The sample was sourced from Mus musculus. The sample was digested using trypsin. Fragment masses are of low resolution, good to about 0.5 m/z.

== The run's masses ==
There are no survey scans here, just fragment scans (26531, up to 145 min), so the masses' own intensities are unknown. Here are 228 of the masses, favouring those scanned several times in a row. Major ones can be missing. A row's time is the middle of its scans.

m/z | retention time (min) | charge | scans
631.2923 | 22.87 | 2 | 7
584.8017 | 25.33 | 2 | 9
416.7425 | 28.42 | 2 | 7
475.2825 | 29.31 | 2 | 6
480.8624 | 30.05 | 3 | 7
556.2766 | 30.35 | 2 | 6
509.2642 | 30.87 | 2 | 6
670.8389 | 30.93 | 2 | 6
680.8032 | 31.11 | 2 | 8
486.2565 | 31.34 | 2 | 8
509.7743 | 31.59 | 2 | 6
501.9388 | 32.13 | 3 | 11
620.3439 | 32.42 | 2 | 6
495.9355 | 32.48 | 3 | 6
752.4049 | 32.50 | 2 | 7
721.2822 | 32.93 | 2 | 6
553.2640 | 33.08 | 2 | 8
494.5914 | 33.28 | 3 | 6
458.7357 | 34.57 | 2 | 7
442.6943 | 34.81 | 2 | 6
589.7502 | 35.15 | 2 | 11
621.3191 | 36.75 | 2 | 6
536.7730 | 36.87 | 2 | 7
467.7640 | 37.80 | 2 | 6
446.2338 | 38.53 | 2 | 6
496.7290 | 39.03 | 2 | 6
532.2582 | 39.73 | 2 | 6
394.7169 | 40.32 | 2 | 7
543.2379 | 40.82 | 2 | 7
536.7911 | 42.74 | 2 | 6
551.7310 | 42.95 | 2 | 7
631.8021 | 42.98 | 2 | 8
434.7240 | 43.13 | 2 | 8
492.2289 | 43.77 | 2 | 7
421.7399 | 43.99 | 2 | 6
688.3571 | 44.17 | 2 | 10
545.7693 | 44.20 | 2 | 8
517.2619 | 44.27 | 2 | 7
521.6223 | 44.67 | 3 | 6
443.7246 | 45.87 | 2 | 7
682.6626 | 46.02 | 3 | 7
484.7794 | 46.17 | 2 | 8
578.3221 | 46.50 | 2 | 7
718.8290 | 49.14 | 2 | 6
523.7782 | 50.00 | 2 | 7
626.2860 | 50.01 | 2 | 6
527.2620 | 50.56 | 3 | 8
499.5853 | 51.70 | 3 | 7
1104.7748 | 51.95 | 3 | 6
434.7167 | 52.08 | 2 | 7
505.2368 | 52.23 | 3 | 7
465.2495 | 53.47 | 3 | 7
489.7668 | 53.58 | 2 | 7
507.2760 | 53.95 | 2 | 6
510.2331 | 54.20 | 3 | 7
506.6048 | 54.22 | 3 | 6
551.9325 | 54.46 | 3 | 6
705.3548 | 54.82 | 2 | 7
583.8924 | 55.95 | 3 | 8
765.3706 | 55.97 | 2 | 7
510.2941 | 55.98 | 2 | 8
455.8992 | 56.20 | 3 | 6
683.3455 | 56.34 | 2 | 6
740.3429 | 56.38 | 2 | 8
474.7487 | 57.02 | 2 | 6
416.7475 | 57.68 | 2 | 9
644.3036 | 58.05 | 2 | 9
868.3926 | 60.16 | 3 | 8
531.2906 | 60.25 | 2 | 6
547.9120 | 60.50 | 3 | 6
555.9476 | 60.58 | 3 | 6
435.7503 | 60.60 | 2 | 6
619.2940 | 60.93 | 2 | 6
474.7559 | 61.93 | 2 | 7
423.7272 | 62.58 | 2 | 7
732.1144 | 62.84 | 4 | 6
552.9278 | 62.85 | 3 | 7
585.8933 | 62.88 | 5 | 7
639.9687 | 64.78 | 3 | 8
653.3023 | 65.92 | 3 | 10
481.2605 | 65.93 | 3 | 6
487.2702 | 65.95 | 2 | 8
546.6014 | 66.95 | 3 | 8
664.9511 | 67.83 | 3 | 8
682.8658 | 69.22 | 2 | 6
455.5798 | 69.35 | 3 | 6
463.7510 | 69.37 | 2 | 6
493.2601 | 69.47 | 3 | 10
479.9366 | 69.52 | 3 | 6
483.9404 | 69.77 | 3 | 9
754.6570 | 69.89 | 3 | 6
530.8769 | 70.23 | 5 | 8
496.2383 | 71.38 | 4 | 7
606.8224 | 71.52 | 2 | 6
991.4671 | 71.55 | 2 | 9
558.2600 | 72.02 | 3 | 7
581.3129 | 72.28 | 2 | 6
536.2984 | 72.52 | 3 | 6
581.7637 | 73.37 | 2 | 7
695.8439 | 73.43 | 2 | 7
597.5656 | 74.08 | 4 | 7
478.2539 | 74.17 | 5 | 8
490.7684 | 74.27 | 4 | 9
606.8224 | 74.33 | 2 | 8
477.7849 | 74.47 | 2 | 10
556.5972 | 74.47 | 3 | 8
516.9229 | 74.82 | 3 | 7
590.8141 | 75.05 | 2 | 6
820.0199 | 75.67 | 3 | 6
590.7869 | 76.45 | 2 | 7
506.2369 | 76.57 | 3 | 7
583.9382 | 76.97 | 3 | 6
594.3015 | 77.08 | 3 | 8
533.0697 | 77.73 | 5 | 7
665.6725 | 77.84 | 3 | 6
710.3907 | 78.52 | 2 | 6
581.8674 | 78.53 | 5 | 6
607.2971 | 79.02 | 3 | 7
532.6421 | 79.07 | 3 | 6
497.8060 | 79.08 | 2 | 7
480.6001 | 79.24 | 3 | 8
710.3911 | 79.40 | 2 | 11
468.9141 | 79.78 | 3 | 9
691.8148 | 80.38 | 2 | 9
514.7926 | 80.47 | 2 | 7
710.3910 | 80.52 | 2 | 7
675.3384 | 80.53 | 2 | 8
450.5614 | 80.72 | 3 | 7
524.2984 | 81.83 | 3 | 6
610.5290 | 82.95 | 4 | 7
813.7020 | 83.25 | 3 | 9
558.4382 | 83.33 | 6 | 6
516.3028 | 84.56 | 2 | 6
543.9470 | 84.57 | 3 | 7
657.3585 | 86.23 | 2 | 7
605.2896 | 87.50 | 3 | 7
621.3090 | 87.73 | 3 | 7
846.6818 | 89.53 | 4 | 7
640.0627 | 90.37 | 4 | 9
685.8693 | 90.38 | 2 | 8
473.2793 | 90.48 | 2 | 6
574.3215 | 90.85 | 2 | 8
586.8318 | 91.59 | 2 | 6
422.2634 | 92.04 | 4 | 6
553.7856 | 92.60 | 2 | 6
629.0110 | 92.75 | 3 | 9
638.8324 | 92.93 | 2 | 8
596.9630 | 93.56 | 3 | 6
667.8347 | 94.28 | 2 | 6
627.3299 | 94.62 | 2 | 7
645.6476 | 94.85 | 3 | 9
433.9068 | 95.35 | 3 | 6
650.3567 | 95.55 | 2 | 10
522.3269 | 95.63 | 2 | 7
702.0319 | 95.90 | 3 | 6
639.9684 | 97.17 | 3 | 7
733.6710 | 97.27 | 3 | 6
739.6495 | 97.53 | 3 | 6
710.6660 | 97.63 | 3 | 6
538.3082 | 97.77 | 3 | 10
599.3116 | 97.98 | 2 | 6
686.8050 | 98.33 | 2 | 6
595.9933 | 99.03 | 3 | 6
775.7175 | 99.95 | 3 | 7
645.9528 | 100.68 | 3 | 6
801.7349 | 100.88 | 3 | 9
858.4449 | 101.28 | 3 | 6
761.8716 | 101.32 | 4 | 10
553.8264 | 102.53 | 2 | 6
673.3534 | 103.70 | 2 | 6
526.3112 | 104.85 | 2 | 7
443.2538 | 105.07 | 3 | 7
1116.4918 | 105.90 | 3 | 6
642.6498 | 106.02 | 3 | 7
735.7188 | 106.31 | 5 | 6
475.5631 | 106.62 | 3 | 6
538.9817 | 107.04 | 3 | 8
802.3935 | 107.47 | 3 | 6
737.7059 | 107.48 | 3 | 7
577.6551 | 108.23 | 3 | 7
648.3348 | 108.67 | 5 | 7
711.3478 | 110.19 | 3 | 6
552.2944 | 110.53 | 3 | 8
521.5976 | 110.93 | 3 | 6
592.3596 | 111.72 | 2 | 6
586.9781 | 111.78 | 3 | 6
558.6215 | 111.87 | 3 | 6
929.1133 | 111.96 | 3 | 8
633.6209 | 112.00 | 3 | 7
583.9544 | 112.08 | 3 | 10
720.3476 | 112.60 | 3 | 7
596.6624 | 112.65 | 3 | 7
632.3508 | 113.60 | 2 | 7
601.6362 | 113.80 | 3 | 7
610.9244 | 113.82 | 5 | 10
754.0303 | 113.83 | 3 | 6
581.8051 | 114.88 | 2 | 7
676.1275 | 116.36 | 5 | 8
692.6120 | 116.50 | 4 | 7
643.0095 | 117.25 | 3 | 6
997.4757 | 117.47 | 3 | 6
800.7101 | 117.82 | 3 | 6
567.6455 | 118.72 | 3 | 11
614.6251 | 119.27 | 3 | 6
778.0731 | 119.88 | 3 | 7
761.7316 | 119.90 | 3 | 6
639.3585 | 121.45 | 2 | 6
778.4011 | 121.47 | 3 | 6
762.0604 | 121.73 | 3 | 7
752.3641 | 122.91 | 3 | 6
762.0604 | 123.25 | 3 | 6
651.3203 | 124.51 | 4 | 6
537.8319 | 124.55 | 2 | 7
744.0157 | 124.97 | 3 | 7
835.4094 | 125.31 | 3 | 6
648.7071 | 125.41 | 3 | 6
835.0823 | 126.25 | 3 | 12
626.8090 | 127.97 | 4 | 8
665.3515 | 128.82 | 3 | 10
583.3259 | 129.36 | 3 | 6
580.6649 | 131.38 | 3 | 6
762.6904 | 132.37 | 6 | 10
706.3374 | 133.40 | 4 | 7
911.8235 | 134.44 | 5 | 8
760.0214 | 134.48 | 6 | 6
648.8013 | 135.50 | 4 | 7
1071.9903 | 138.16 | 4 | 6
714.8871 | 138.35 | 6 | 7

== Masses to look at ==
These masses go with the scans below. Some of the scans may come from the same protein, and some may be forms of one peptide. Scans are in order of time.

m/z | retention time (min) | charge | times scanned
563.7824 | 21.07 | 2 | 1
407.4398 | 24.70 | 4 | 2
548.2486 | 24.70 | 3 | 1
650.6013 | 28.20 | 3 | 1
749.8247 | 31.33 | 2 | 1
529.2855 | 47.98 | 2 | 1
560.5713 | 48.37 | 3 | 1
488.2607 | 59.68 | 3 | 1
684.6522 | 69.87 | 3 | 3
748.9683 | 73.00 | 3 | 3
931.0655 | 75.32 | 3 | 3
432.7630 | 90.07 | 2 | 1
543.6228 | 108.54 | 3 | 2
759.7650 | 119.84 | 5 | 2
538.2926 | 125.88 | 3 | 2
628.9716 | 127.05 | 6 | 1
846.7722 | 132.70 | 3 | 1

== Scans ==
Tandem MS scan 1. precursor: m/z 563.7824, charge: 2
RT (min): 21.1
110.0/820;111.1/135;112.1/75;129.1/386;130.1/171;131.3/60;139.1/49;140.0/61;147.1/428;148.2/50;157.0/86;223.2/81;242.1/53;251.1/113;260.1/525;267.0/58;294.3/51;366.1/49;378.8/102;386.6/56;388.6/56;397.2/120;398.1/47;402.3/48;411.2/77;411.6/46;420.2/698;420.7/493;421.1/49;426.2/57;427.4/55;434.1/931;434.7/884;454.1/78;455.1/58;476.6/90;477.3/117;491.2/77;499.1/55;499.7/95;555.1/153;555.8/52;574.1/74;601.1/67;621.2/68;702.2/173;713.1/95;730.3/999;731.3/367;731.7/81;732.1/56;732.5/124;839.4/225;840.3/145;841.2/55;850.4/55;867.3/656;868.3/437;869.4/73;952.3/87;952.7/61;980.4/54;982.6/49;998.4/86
Rank 1: RHC[Carbamidomethyl]FEHLK
Confidence: 98%
Also possible: none close
Protein: Afamin (Afm, O89020)
Labelled peaks: 147.1 is y(1) | 260.1 is y(2) | 397.2 is y(3) | 294.3 is b(2) | 454.1 is b(3) | 601.1 is b(4) | 730.3 is b(5) | 867.3 is b(6) | 434.1 is b(6)++ | 980.4 is b(7) | 242.1 is y(2)-H2O | 713.1 is b(5)-NH3 | 850.4 is b(6)-NH3 | 129.1 is a(1) | 426.2 is a(3) | 839.4 is a(6) | 110.0 is immonium H | 731.3 is b(5) 13C | 868.3 is b(6) 13C

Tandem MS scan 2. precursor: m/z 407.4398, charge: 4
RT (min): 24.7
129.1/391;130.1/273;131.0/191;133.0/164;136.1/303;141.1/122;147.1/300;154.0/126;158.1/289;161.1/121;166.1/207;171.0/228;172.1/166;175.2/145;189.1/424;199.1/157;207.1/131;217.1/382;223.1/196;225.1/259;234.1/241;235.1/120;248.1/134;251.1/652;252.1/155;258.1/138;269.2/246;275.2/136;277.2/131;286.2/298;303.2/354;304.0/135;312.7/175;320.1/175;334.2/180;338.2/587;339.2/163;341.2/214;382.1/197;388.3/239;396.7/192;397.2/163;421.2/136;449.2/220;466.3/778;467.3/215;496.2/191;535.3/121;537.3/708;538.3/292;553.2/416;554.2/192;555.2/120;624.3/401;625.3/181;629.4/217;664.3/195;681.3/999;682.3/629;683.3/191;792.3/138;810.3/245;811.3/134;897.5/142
Rank 1: MLHSC[Carbamidomethyl]TSEGSAYRK
Confidence: 99%
Also possible: none close
Protein: Hepatocyte growth factor activator serine protease (Hgfac, Q9R098)
Labelled peaks: 147.1 is y(1) | 303.2 is y(2) | 466.3 is y(3) | 537.3 is y(4) | 269.2 is y(4)++ | 624.3 is y(5) | 312.7 is y(5)++ | 681.3 is y(6) | 341.2 is y(6)++ | 810.3 is y(7) | 897.5 is y(8) | 382.1 is b(3) | 129.1 is y(1)-H2O | 664.3 is y(6)-NH3 | 217.1 is a(2) | 449.2 is y(8)++ or y(3)-NH3 | 136.1 is immonium Y | 467.3 is y(3) 13C | 538.3 is y(4) 13C | 625.3 is y(5) 13C | 811.3 is y(7) 13C

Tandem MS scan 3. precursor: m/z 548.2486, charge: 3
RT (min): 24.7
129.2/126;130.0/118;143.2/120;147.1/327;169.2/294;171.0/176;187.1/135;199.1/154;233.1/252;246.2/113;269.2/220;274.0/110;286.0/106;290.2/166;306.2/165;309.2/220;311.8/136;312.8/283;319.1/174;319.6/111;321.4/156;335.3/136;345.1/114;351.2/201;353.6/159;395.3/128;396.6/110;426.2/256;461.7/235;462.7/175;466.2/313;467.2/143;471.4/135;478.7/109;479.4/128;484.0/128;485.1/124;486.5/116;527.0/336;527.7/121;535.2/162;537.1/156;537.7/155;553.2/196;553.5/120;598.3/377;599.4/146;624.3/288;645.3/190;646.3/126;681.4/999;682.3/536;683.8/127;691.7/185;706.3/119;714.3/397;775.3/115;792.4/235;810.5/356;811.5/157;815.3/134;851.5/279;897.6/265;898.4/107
Against scan 2, this peptide measures about 15.99 Da heavier. The peaks in common include scan 2's y(1), y(3), y(5), y(6), y(7) and y(8).
Rank 1: M[Oxidation]LHSC[Carbamidomethyl]TSEGSAYRK
Confidence: 99%
Also possible: none close
Protein: Hepatocyte growth factor activator serine protease (Hgfac, Q9R098)
Labelled peaks: 147.1 is y(1) | 466.2 is y(3) | 624.3 is y(5) | 681.4 is y(6) | 810.5 is y(7) | 897.6 is y(8) | 691.7 is y(12)++ | 645.3 is b(5) | 815.3 is b(7)-H2O | 233.1 is a(2) | 682.3 is y(6) 13C | 811.5 is y(7) 13C | 898.4 is y(8) 13C

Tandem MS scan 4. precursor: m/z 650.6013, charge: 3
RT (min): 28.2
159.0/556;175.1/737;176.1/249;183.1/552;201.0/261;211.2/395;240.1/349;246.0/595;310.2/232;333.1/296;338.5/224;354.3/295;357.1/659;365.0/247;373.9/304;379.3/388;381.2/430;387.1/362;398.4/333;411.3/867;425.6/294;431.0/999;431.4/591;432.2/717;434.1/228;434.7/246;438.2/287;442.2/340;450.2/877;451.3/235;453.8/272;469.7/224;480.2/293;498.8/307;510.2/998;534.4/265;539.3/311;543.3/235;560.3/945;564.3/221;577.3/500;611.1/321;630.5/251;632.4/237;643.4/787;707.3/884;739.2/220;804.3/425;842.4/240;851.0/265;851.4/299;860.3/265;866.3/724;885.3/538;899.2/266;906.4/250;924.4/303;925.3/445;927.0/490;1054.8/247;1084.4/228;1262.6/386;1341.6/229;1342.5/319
Rank 1: VSEGHVEQC[Carbamidomethyl]GC[Carbamidomethyl]M[Oxidation]EGQAR
Confidence: 99%
Also possible: none close
Protein: Hepatocyte growth factor activator serine protease (Hgfac, Q9R098)
Labelled peaks: 175.1 is y(1) | 246.0 is y(2) | 373.9 is y(3) | 431.0 is y(4) | 560.3 is y(5) | 707.3 is y(6) | 354.3 is y(6)++ | 924.4 is y(8) | 1084.4 is y(9) | 1341.6 is y(11) | 510.2 is b(5) | 866.3 is b(8) | 453.8 is y(8)-H2O++ | 159.0 is a(2) | 434.1 is b(8)++ or y(7)++

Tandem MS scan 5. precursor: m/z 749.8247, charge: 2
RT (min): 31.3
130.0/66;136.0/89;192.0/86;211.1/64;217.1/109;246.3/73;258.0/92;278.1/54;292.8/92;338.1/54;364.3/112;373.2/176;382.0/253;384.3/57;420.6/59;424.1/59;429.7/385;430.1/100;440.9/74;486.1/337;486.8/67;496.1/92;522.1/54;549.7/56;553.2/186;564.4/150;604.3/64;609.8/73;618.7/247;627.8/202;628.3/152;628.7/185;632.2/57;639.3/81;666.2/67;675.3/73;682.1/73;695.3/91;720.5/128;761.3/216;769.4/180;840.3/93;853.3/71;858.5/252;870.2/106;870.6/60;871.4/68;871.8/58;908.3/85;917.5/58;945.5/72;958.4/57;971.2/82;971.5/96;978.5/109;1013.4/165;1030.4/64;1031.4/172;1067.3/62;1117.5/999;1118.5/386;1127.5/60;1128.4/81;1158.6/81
Compared with scan 2, this peptide measures about 128.10 Da lighter. The peaks in common include that scan's b(3). Shifted by that mass: scan 2's y(3) to 338.1 (y(2) here), y(5) to 496.1 (y(4) here), y(6) to 553.2 (y(5) here), y(7) to 682.1 (y(6) here), y(8) to 769.4 (y(7) here).
Rank 1: MLHSC[Carbamidomethyl]TSEGSAYR
Confidence: 99%
Also possible: none close
Protein: Hepatocyte growth factor activator serine protease (Hgfac, Q9R098)
Labelled peaks: 338.1 is y(2) | 496.1 is y(4) | 553.2 is y(5) | 682.1 is y(6) | 769.4 is y(7) | 870.2 is y(8) | 1030.4 is y(9) | 1117.5 is y(10) | 627.8 is y(11)++ | 382.0 is b(3) | 853.3 is y(8)-NH3 | 1013.4 is y(9)-NH3 | 364.3 is b(3)-H2O | 217.1 is a(2) | 136.0 is immonium Y | 1118.5 is y(10) 13C

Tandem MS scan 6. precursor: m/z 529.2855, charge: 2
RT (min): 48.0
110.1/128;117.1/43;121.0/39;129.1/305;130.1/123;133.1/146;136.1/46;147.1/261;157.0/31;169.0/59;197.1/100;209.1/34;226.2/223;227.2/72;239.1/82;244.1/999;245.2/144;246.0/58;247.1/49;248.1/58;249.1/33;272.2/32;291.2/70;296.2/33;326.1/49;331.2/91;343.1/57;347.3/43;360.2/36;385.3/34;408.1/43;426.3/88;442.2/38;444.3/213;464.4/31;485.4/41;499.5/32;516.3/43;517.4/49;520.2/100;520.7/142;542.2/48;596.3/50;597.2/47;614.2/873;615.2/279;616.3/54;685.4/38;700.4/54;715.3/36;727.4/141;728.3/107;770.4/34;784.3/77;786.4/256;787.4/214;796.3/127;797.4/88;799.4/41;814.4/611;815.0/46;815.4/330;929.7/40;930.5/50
Rank 1: [Acetyl]-SGRVGDLSPK
Confidence: 99%
Also possible: none close
Protein: SEC14-like 3 (S. cerevisiae) (Sec14l3, Q5SQ27)
Labelled peaks: 147.1 is y(1) | 244.1 is y(2) | 331.2 is y(3) | 444.3 is y(4) | 343.1 is b(3) | 442.2 is b(4) | 614.2 is b(6) | 727.4 is b(7) | 814.4 is b(8) | 129.1 is y(1)-H2O | 226.2 is y(2)-H2O | 426.3 is y(4)-H2O | 542.2 is y(5)-NH3 | 169.0 is b(2)-H2O | 326.1 is b(3)-NH3 | 596.3 is b(6)-H2O | 796.3 is b(8)-H2O | 786.4 is a(8) | 520.2 is parent-H2O++ | 615.2 is b(6) 13C

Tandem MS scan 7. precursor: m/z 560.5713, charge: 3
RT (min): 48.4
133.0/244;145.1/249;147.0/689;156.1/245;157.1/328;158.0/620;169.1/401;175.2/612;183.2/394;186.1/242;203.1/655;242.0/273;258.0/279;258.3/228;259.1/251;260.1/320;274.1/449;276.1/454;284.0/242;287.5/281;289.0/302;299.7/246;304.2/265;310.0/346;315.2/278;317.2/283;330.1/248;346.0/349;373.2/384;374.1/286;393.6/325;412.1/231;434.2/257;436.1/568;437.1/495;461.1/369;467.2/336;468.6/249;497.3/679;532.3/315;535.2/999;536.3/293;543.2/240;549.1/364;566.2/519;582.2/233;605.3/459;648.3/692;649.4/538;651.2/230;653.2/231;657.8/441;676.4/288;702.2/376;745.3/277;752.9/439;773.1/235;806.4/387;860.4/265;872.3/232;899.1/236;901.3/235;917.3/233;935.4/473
Rank 1: SDAC[Carbamidomethyl]QGDSGGPLVC[Carbamidomethyl]EK
Confidence: 99%
Also possible: none close
Protein: Hepatocyte growth factor activator serine protease (Hgfac, Q9R098)
Labelled peaks: 147.0 is y(1) | 276.1 is y(2) | 436.1 is y(3) | 535.2 is y(4) | 648.3 is y(5) | 745.3 is y(6) | 373.2 is y(6)++ | 203.1 is b(2) | 274.1 is b(3) | 434.2 is b(4) | 468.6 is b(10)++ | 536.3 is y(4) 13C

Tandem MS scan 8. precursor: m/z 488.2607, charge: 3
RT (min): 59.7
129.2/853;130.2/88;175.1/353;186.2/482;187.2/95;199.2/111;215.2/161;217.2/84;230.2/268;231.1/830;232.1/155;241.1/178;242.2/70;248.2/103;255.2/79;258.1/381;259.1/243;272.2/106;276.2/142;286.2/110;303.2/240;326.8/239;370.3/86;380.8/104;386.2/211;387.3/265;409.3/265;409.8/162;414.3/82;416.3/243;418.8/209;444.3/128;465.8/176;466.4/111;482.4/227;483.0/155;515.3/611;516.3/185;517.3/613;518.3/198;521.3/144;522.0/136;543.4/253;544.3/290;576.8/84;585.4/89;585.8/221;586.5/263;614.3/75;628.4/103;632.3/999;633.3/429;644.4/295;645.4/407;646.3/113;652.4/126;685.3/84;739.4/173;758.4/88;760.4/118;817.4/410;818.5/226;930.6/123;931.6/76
Rank 1: QFQELGKDTLQR
Confidence: 99%
Also possible: none close
Protein: Afamin (Afm, O89020)
Labelled peaks: 175.1 is y(1) | 303.2 is y(2) | 517.3 is y(4) | 632.3 is y(5) | 760.4 is y(6) | 380.8 is y(6)++ | 817.4 is y(7) | 409.3 is y(7)++ | 930.6 is y(8) | 465.8 is y(8)++ | 276.2 is b(2) | 286.2 is y(2)-NH3 | 614.3 is y(5)-H2O | 258.1 is b(2)-H2O | 386.2 is b(3)-H2O | 685.3 is b(6)-H2O | 248.2 is a(2) | 416.3 is y(3) or b(7)++ | 515.3 is b(9)-H2O++ or b(4)-H2O | 482.4 is parent-H2O+++ | 518.3 is y(4) 13C | 633.3 is y(5) 13C | 818.5 is y(7) 13C | 931.6 is y(8) 13C

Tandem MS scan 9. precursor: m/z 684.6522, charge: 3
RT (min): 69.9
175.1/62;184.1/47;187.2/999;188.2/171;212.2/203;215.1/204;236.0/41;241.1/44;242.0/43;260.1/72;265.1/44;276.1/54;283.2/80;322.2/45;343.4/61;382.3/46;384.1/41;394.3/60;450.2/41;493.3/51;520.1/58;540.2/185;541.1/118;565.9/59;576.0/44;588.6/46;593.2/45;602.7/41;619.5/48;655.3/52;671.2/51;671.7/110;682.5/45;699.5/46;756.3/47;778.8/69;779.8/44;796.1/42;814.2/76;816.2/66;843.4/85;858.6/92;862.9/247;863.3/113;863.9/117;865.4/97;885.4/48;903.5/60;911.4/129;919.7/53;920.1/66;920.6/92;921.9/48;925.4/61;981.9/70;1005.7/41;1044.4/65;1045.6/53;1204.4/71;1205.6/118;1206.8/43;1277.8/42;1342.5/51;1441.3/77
Rank 1: TINPAVDHC[Carbamidomethyl]C[Carbamidomethyl]KTDFAFR
Confidence: 99%
Also possible: none close
Protein: Afamin (Afm, O89020)
Labelled peaks: 175.1 is y(1) | 322.2 is y(2) | 540.2 is y(4) | 655.3 is y(5) | 756.3 is y(6) | 1044.4 is y(8) | 1204.4 is y(9) | 602.7 is y(9)++ | 671.7 is y(10)++ | 862.9 is y(14)++ | 215.1 is b(2) | 699.5 is b(12)++ | 187.2 is a(2)

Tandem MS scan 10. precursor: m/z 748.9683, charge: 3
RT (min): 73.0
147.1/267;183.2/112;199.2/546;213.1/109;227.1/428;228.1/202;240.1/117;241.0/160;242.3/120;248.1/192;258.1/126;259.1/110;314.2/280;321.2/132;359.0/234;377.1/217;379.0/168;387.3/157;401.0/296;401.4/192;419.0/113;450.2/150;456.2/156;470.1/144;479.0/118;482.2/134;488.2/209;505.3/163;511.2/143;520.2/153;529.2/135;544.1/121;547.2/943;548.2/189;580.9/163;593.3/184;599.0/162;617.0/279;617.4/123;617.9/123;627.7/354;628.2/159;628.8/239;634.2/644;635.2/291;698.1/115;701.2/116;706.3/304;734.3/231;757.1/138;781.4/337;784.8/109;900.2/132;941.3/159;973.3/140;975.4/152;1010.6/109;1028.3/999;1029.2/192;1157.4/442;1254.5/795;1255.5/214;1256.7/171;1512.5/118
Rank 1: EEC[Carbamidomethyl]SEVQEPESC[Carbamidomethyl]FSPESSK
Confidence: 99%
Also possible: none close
Protein: Afamin (Afm, O89020)
Labelled peaks: 147.1 is y(1) | 321.2 is y(3) | 450.2 is y(4) | 547.2 is y(5) | 634.2 is y(6) | 781.4 is y(7) | 941.3 is y(8) | 1028.3 is y(9) | 1157.4 is y(10) | 1254.5 is y(11) | 627.7 is y(11)++ | 419.0 is b(3) | 734.3 is b(6) | 529.2 is y(5)-H2O | 241.0 is b(2)-H2O | 401.0 is b(3)-H2O | 488.2 is b(4)-H2O | 973.3 is b(8)-H2O | 706.3 is a(6) | 617.4 is y(6)-NH3 or b(5)-H2O | 548.2 is y(5) 13C | 1029.2 is y(9) 13C | 1255.5 is y(11) 13C

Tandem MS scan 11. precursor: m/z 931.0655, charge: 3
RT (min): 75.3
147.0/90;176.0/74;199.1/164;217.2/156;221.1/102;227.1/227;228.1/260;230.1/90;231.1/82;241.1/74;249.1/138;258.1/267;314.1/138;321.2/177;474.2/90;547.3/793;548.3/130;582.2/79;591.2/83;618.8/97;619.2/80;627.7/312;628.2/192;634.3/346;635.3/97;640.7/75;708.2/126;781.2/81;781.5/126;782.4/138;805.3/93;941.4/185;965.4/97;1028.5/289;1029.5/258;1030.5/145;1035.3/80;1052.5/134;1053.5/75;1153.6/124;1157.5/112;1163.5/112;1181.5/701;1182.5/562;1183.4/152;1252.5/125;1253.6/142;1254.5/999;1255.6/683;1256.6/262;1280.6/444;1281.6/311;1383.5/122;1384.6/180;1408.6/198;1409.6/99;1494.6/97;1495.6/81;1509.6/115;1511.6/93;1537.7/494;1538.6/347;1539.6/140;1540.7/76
Relative to scan 10, this peptide measures about 546.29 Da heavier. Shared peaks include that scan's y(3), y(6), y(7), y(8), y(9), y(10), y(11) and y(11)++. Moved by the same mass: scan 10's b(3) to 965.4 (b(8) here), b(6) to 1280.6 (b(11) here).
Rank 1: FTAAREEC[Carbamidomethyl]SEVQEPESC[Carbamidomethyl]FSPESSK
Confidence: 99%
Also possible: none close
Protein: Afamin (Afm, O89020)
Labelled peaks: 147.0 is y(1) | 321.2 is y(3) | 634.3 is y(6) | 781.5 is y(7) | 941.4 is y(8) | 1028.5 is y(9) | 1157.5 is y(10) | 1254.5 is y(11) | 627.7 is y(11)++ | 1383.5 is y(12) | 1511.6 is y(13) | 249.1 is b(2) | 805.3 is b(7) | 965.4 is b(8) | 1052.5 is b(9) | 1181.5 is b(10) | 591.2 is b(10)++ | 1280.6 is b(11) | 640.7 is b(11)++ | 1408.6 is b(12) | 1537.7 is b(13) | 1494.6 is y(13)-NH3 | 1035.3 is b(9)-NH3 | 1163.5 is b(10)-H2O | 582.2 is b(10)-H2O++ | 221.1 is a(2) | 1252.5 is a(11) | 547.3 is y(5) or b(5) | 635.3 is y(6) 13C | 1053.5 is b(9) 13C | 1182.5 is b(10) 13C | 1255.6 is y(11) 13C | 1281.6 is b(11) 13C | 1409.6 is b(12) 13C | 1495.6 is y(13)-NH3 13C | 1538.6 is b(13) 13C

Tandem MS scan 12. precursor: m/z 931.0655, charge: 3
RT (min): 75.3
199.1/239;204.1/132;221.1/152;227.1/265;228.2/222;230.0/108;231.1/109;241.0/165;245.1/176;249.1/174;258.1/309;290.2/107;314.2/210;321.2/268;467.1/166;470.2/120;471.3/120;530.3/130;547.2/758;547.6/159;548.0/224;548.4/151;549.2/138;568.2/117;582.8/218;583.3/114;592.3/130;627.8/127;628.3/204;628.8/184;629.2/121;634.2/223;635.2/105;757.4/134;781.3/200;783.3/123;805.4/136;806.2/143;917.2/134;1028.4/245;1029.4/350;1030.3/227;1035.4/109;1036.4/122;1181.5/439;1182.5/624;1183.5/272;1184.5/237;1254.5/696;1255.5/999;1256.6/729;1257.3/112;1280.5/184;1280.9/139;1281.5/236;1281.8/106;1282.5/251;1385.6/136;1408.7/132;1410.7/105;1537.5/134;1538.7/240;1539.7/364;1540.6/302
The same precursor as scan 11 and at about the same time. Recurring here: scan 11's b(12), b(13), y(3), y(6), y(7), y(9), y(11) and y(11)++.
Rank 1: FTAAREEC[Carbamidomethyl]SEVQEPESC[Carbamidomethyl]FSPESSK
Confidence: 99%
Also possible: none close
Protein: Afamin (Afm, O89020)
Labelled peaks: 321.2 is y(3) | 634.2 is y(6) | 781.3 is y(7) | 471.3 is y(8)++ | 1028.4 is y(9) | 1254.5 is y(11) | 627.8 is y(11)++ | 806.2 is y(14)++ | 249.1 is b(2) | 805.4 is b(7) | 1181.5 is b(10) | 1280.5 is b(11) | 1408.7 is b(12) | 1537.5 is b(13) | 231.1 is b(2)-H2O | 1035.4 is b(9)-NH3 | 221.1 is a(2) | 530.3 is b(5)-NH3 or y(5)-NH3 | 547.2 is y(5) or b(5) | 635.2 is y(6) 13C

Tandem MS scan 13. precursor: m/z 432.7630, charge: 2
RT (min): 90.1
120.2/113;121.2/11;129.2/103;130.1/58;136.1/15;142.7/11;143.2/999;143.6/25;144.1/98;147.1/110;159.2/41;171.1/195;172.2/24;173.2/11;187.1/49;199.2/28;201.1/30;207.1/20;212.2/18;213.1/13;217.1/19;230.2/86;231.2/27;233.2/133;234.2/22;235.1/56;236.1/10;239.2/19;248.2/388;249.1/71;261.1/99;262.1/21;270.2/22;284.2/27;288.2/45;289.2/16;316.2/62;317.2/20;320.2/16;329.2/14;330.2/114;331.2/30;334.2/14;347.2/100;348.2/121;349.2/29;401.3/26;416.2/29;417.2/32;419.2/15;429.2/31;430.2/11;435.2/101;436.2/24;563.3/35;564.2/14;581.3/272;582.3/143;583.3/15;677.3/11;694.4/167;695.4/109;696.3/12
Rank 1: GLLFSVTK
Confidence: 95%
Also possible: none close
Protein: SEC14-like 3 (S. cerevisiae) (Sec14l3, Q5SQ27)
Labelled peaks: 147.1 is y(1) | 248.2 is y(2) | 347.2 is y(3) | 581.3 is y(5) | 694.4 is y(6) | 171.1 is b(2) | 284.2 is b(3) | 129.2 is y(1)-H2O | 230.2 is y(2)-H2O | 330.2 is y(3)-NH3 | 416.2 is y(4)-H2O | 417.2 is y(4)-NH3 | 563.3 is y(5)-H2O | 143.2 is a(2) | 120.2 is immonium F | 564.2 is y(5)-H2O 13C

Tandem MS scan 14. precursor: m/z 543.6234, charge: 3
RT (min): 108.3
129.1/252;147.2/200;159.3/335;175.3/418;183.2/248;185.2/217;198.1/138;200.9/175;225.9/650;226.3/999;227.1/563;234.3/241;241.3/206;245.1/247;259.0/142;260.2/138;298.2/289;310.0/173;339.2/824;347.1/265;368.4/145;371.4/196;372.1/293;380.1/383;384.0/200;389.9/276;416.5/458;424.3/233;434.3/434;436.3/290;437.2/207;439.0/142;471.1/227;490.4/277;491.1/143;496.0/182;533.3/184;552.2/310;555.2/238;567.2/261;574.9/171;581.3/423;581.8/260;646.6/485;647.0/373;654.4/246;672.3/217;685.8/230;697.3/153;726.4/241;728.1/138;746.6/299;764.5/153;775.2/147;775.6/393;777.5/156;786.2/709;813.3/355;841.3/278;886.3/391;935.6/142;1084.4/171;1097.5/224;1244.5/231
Rank 1: AAPQLPM[Oxidation]EELVSLSK
Confidence: 99%
Also possible: none close
Protein: Afamin (Afm, O89020)
Labelled peaks: 147.2 is y(1) | 234.3 is y(2) | 347.1 is y(3) | 434.3 is y(4) | 533.3 is y(5) | 646.6 is y(6) | 775.6 is y(7) | 574.9 is y(10)++ | 368.4 is b(4) | 129.1 is y(1)-H2O

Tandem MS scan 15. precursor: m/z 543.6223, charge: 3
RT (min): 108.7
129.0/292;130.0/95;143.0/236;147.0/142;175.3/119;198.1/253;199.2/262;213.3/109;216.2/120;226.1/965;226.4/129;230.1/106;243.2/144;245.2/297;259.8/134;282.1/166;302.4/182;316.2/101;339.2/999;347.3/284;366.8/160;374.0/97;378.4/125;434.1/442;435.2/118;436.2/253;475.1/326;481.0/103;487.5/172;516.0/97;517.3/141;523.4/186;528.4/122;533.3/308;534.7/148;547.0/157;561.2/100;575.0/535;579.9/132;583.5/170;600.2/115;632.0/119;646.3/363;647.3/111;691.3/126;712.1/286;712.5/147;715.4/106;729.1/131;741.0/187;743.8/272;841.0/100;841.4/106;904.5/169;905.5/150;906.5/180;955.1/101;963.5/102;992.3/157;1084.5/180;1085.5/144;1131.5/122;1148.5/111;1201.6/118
Same precursor as scan 14 and at about the same time. Shared peaks include that scan's y(1), y(3), y(4), y(5), y(6) and y(10)++.
Rank 1: AAPQLPM[Oxidation]EELVSLSK
Confidence: 99%
Also possible: none close
Protein: Afamin (Afm, O89020)
Labelled peaks: 147.0 is y(1) | 347.3 is y(3) | 434.1 is y(4) | 533.3 is y(5) | 646.3 is y(6) | 904.5 is y(8) | 1148.5 is y(10) | 575.0 is y(10)++ | 743.8 is y(13)++ | 143.0 is b(2) | 129.0 is y(1)-H2O | 216.2 is y(2)-H2O | 561.2 is b(6)-NH3 | 435.2 is y(4) 13C | 647.3 is y(6) 13C

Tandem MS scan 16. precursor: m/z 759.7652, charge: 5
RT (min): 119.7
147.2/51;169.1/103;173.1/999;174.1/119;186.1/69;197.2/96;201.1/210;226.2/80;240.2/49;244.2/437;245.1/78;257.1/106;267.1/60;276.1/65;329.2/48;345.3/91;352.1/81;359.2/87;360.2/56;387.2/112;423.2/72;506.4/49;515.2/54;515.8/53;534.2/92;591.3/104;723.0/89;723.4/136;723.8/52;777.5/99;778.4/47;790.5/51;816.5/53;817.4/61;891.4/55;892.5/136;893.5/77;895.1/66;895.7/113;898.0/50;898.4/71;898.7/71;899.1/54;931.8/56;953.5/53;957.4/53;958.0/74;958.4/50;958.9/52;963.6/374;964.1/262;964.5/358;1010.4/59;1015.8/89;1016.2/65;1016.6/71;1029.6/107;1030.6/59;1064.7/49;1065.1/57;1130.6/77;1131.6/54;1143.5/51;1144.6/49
Rank 1: no reliable match

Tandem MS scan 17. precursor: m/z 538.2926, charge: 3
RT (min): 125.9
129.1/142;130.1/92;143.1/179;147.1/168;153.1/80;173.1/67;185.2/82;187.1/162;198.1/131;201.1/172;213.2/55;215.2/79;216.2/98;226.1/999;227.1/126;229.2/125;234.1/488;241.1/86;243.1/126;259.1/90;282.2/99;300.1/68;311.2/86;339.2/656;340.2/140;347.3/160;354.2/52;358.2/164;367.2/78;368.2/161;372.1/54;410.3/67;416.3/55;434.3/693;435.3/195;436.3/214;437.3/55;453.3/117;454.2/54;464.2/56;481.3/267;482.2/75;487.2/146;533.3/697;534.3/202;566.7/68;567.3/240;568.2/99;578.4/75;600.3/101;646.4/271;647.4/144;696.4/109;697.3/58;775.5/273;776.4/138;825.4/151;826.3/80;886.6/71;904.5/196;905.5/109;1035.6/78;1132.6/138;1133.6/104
Against scan 15, this peptide measures about 15.99 Da lighter. The peaks in common include scan 15's b(2), y(1), y(3), y(4), y(5), y(6) and y(8). Shifted by that mass, divided by the ion's charge: that scan's y(10) to 1132.6, y(10)++ to 567.3.
Rank 1: AAPQLPMEELVSLSK
Confidence: 99%
Also possible: none close
Protein: Afamin (Afm, O89020)
Labelled peaks: 147.1 is y(1) | 234.1 is y(2) | 347.3 is y(3) | 434.3 is y(4) | 533.3 is y(5) | 646.4 is y(6) | 775.5 is y(7) | 904.5 is y(8) | 1035.6 is y(9) | 1132.6 is y(10) | 567.3 is y(10)++ | 143.1 is b(2) | 368.2 is b(4) | 481.3 is b(5) | 578.4 is b(6) | 129.1 is y(1)-H2O | 216.2 is y(2)-H2O | 416.3 is y(4)-H2O | 886.6 is y(8)-H2O | 464.2 is b(5)-NH3 | 435.3 is y(4) 13C | 482.2 is b(5) 13C | 534.3 is y(5) 13C | 647.4 is y(6) 13C | 776.4 is y(7) 13C | 905.5 is y(8) 13C | 1133.6 is y(10) 13C

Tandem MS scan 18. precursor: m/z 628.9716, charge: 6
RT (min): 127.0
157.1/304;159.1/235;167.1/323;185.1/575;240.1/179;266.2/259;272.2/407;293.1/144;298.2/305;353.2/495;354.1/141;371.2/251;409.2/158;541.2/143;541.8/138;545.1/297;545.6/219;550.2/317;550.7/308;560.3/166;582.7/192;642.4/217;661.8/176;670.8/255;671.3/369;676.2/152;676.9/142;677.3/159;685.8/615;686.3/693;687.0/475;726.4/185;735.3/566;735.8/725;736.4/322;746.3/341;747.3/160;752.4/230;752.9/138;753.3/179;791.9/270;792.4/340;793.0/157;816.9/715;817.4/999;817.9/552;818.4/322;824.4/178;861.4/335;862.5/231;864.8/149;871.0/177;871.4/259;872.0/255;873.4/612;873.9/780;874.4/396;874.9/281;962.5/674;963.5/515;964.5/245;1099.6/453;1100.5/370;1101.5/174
Rank 1: HC[Carbamidomethyl]FEHLKADTTYELPSVSALVSALHTDWC[Carbamidomethyl]QPR
Confidence: 99%
Also possible: none close
Protein: Afamin (Afm, O89020)
Labelled peaks: 272.2 is y(2) | 560.3 is y(4) | 746.3 is y(5) | 861.4 is y(6) | 962.5 is y(7) | 1099.6 is y(8) | 550.2 is y(8)++ | 642.4 is y(10)++ | 685.8 is y(11)++ | 735.3 is y(12)++ | 791.9 is y(13)++ | 871.0 is y(15)++ | 298.2 is b(2) | 824.4 is b(6) | 670.8 is b(11)++ | 752.4 is b(12)++ | 816.9 is b(13)++ | 873.4 is b(14)++ | 157.1 is y(1)-H2O | 159.1 is immonium W | 747.3 is y(5) 13C | 862.5 is y(6) 13C | 963.5 is y(7) 13C | 1100.5 is y(8) 13C

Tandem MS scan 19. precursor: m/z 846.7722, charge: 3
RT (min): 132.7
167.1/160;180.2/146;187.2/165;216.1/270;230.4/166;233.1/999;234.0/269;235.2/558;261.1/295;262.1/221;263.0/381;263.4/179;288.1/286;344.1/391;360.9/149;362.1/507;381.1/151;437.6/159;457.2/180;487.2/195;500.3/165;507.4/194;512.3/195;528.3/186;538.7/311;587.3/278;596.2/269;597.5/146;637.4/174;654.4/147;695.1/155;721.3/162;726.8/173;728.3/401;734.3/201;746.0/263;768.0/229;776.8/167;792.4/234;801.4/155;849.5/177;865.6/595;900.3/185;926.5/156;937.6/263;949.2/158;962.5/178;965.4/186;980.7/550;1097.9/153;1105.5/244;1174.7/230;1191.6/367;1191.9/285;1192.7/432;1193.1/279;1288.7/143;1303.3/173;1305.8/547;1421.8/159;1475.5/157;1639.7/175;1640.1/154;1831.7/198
Rank 1: YVPYTLYSVFNPNN[Deamidated]HDLVLIR
Confidence: 85%
Also possible: YVPYTLYSVFNPN[Deamidated]NHDLVLIR (15%)
Protein: Hepatocyte growth factor activator serine protease (Hgfac, Q9R098)
Labelled peaks (top candidate): 288.1 is y(2) | 500.3 is y(4) | 728.3 is y(6) | 865.6 is y(7) | 980.7 is y(8) | 1191.6 is y(10) | 1305.8 is y(11) | 726.8 is y(12)++ | 776.8 is y(13)++ | 263.0 is b(2) | 900.3 is b(7) | 962.5 is y(8)-H2O | 587.3 is y(10)-H2O++ | 949.2 is y(16)-H2O++ | 235.2 is a(2)

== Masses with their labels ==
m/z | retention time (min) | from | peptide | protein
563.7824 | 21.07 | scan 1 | RHC[Carbamidomethyl]FEHLK | Afm
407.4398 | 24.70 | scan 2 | MLHSC[Carbamidomethyl]TSEGSAYRK | Hgfac
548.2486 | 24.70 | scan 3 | M[Oxidation]LHSC[Carbamidomethyl]TSEGSAYRK | Hgfac
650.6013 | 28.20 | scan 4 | VSEGHVEQC[Carbamidomethyl]GC[Carbamidomethyl]M[Oxidation]EGQAR | Hgfac
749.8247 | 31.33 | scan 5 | MLHSC[Carbamidomethyl]TSEGSAYR | Hgfac
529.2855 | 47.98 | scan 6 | [Acetyl]-SGRVGDLSPK | Sec14l3
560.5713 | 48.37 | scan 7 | SDAC[Carbamidomethyl]QGDSGGPLVC[Carbamidomethyl]EK | Hgfac
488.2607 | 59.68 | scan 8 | QFQELGKDTLQR | Afm
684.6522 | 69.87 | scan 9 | TINPAVDHC[Carbamidomethyl]C[Carbamidomethyl]KTDFAFR | Afm
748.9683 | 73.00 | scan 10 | EEC[Carbamidomethyl]SEVQEPESC[Carbamidomethyl]FSPESSK | Afm
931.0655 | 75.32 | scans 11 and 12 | FTAAREEC[Carbamidomethyl]SEVQEPESC[Carbamidomethyl]FSPESSK | Afm
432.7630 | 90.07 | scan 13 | GLLFSVTK | Sec14l3
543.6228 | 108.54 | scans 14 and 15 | AAPQLPM[Oxidation]EELVSLSK | Afm
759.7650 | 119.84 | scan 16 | unlabelled | -
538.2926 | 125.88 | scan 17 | AAPQLPMEELVSLSK | Afm
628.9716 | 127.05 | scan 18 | HC[Carbamidomethyl]FEHLKADTTYELPSVSALVSALHTDWC[Carbamidomethyl]QPR | Afm
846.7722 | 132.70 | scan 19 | YVPYTLYSVFNPNN[Deamidated]HDLVLIR (site uncertain) | Hgfac

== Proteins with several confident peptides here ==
- Scans 1, 8, 9, 10, 11, 12, 14, 15, 17 and 18: 7 peptides of Afamin (Afm, O89020). These scans cover residues 418-429, 438-452, 490-539 and 573-596 of its 608 residues.
- Scans 2, 3, 4, 5, 7 and 19: 5 peptides of Hepatocyte growth factor activator serine protease (Hgfac, Q9R098). These scans cover residues 115-128, 217-233, 480-500 and 589-604 of its 653 residues.
- Scans 6 and 13: 2 peptides of SEC14-like 3 (S. cerevisiae) (Sec14l3, Q5SQ27). These scans cover residues 2-11 and 110-117 of its 401 residues.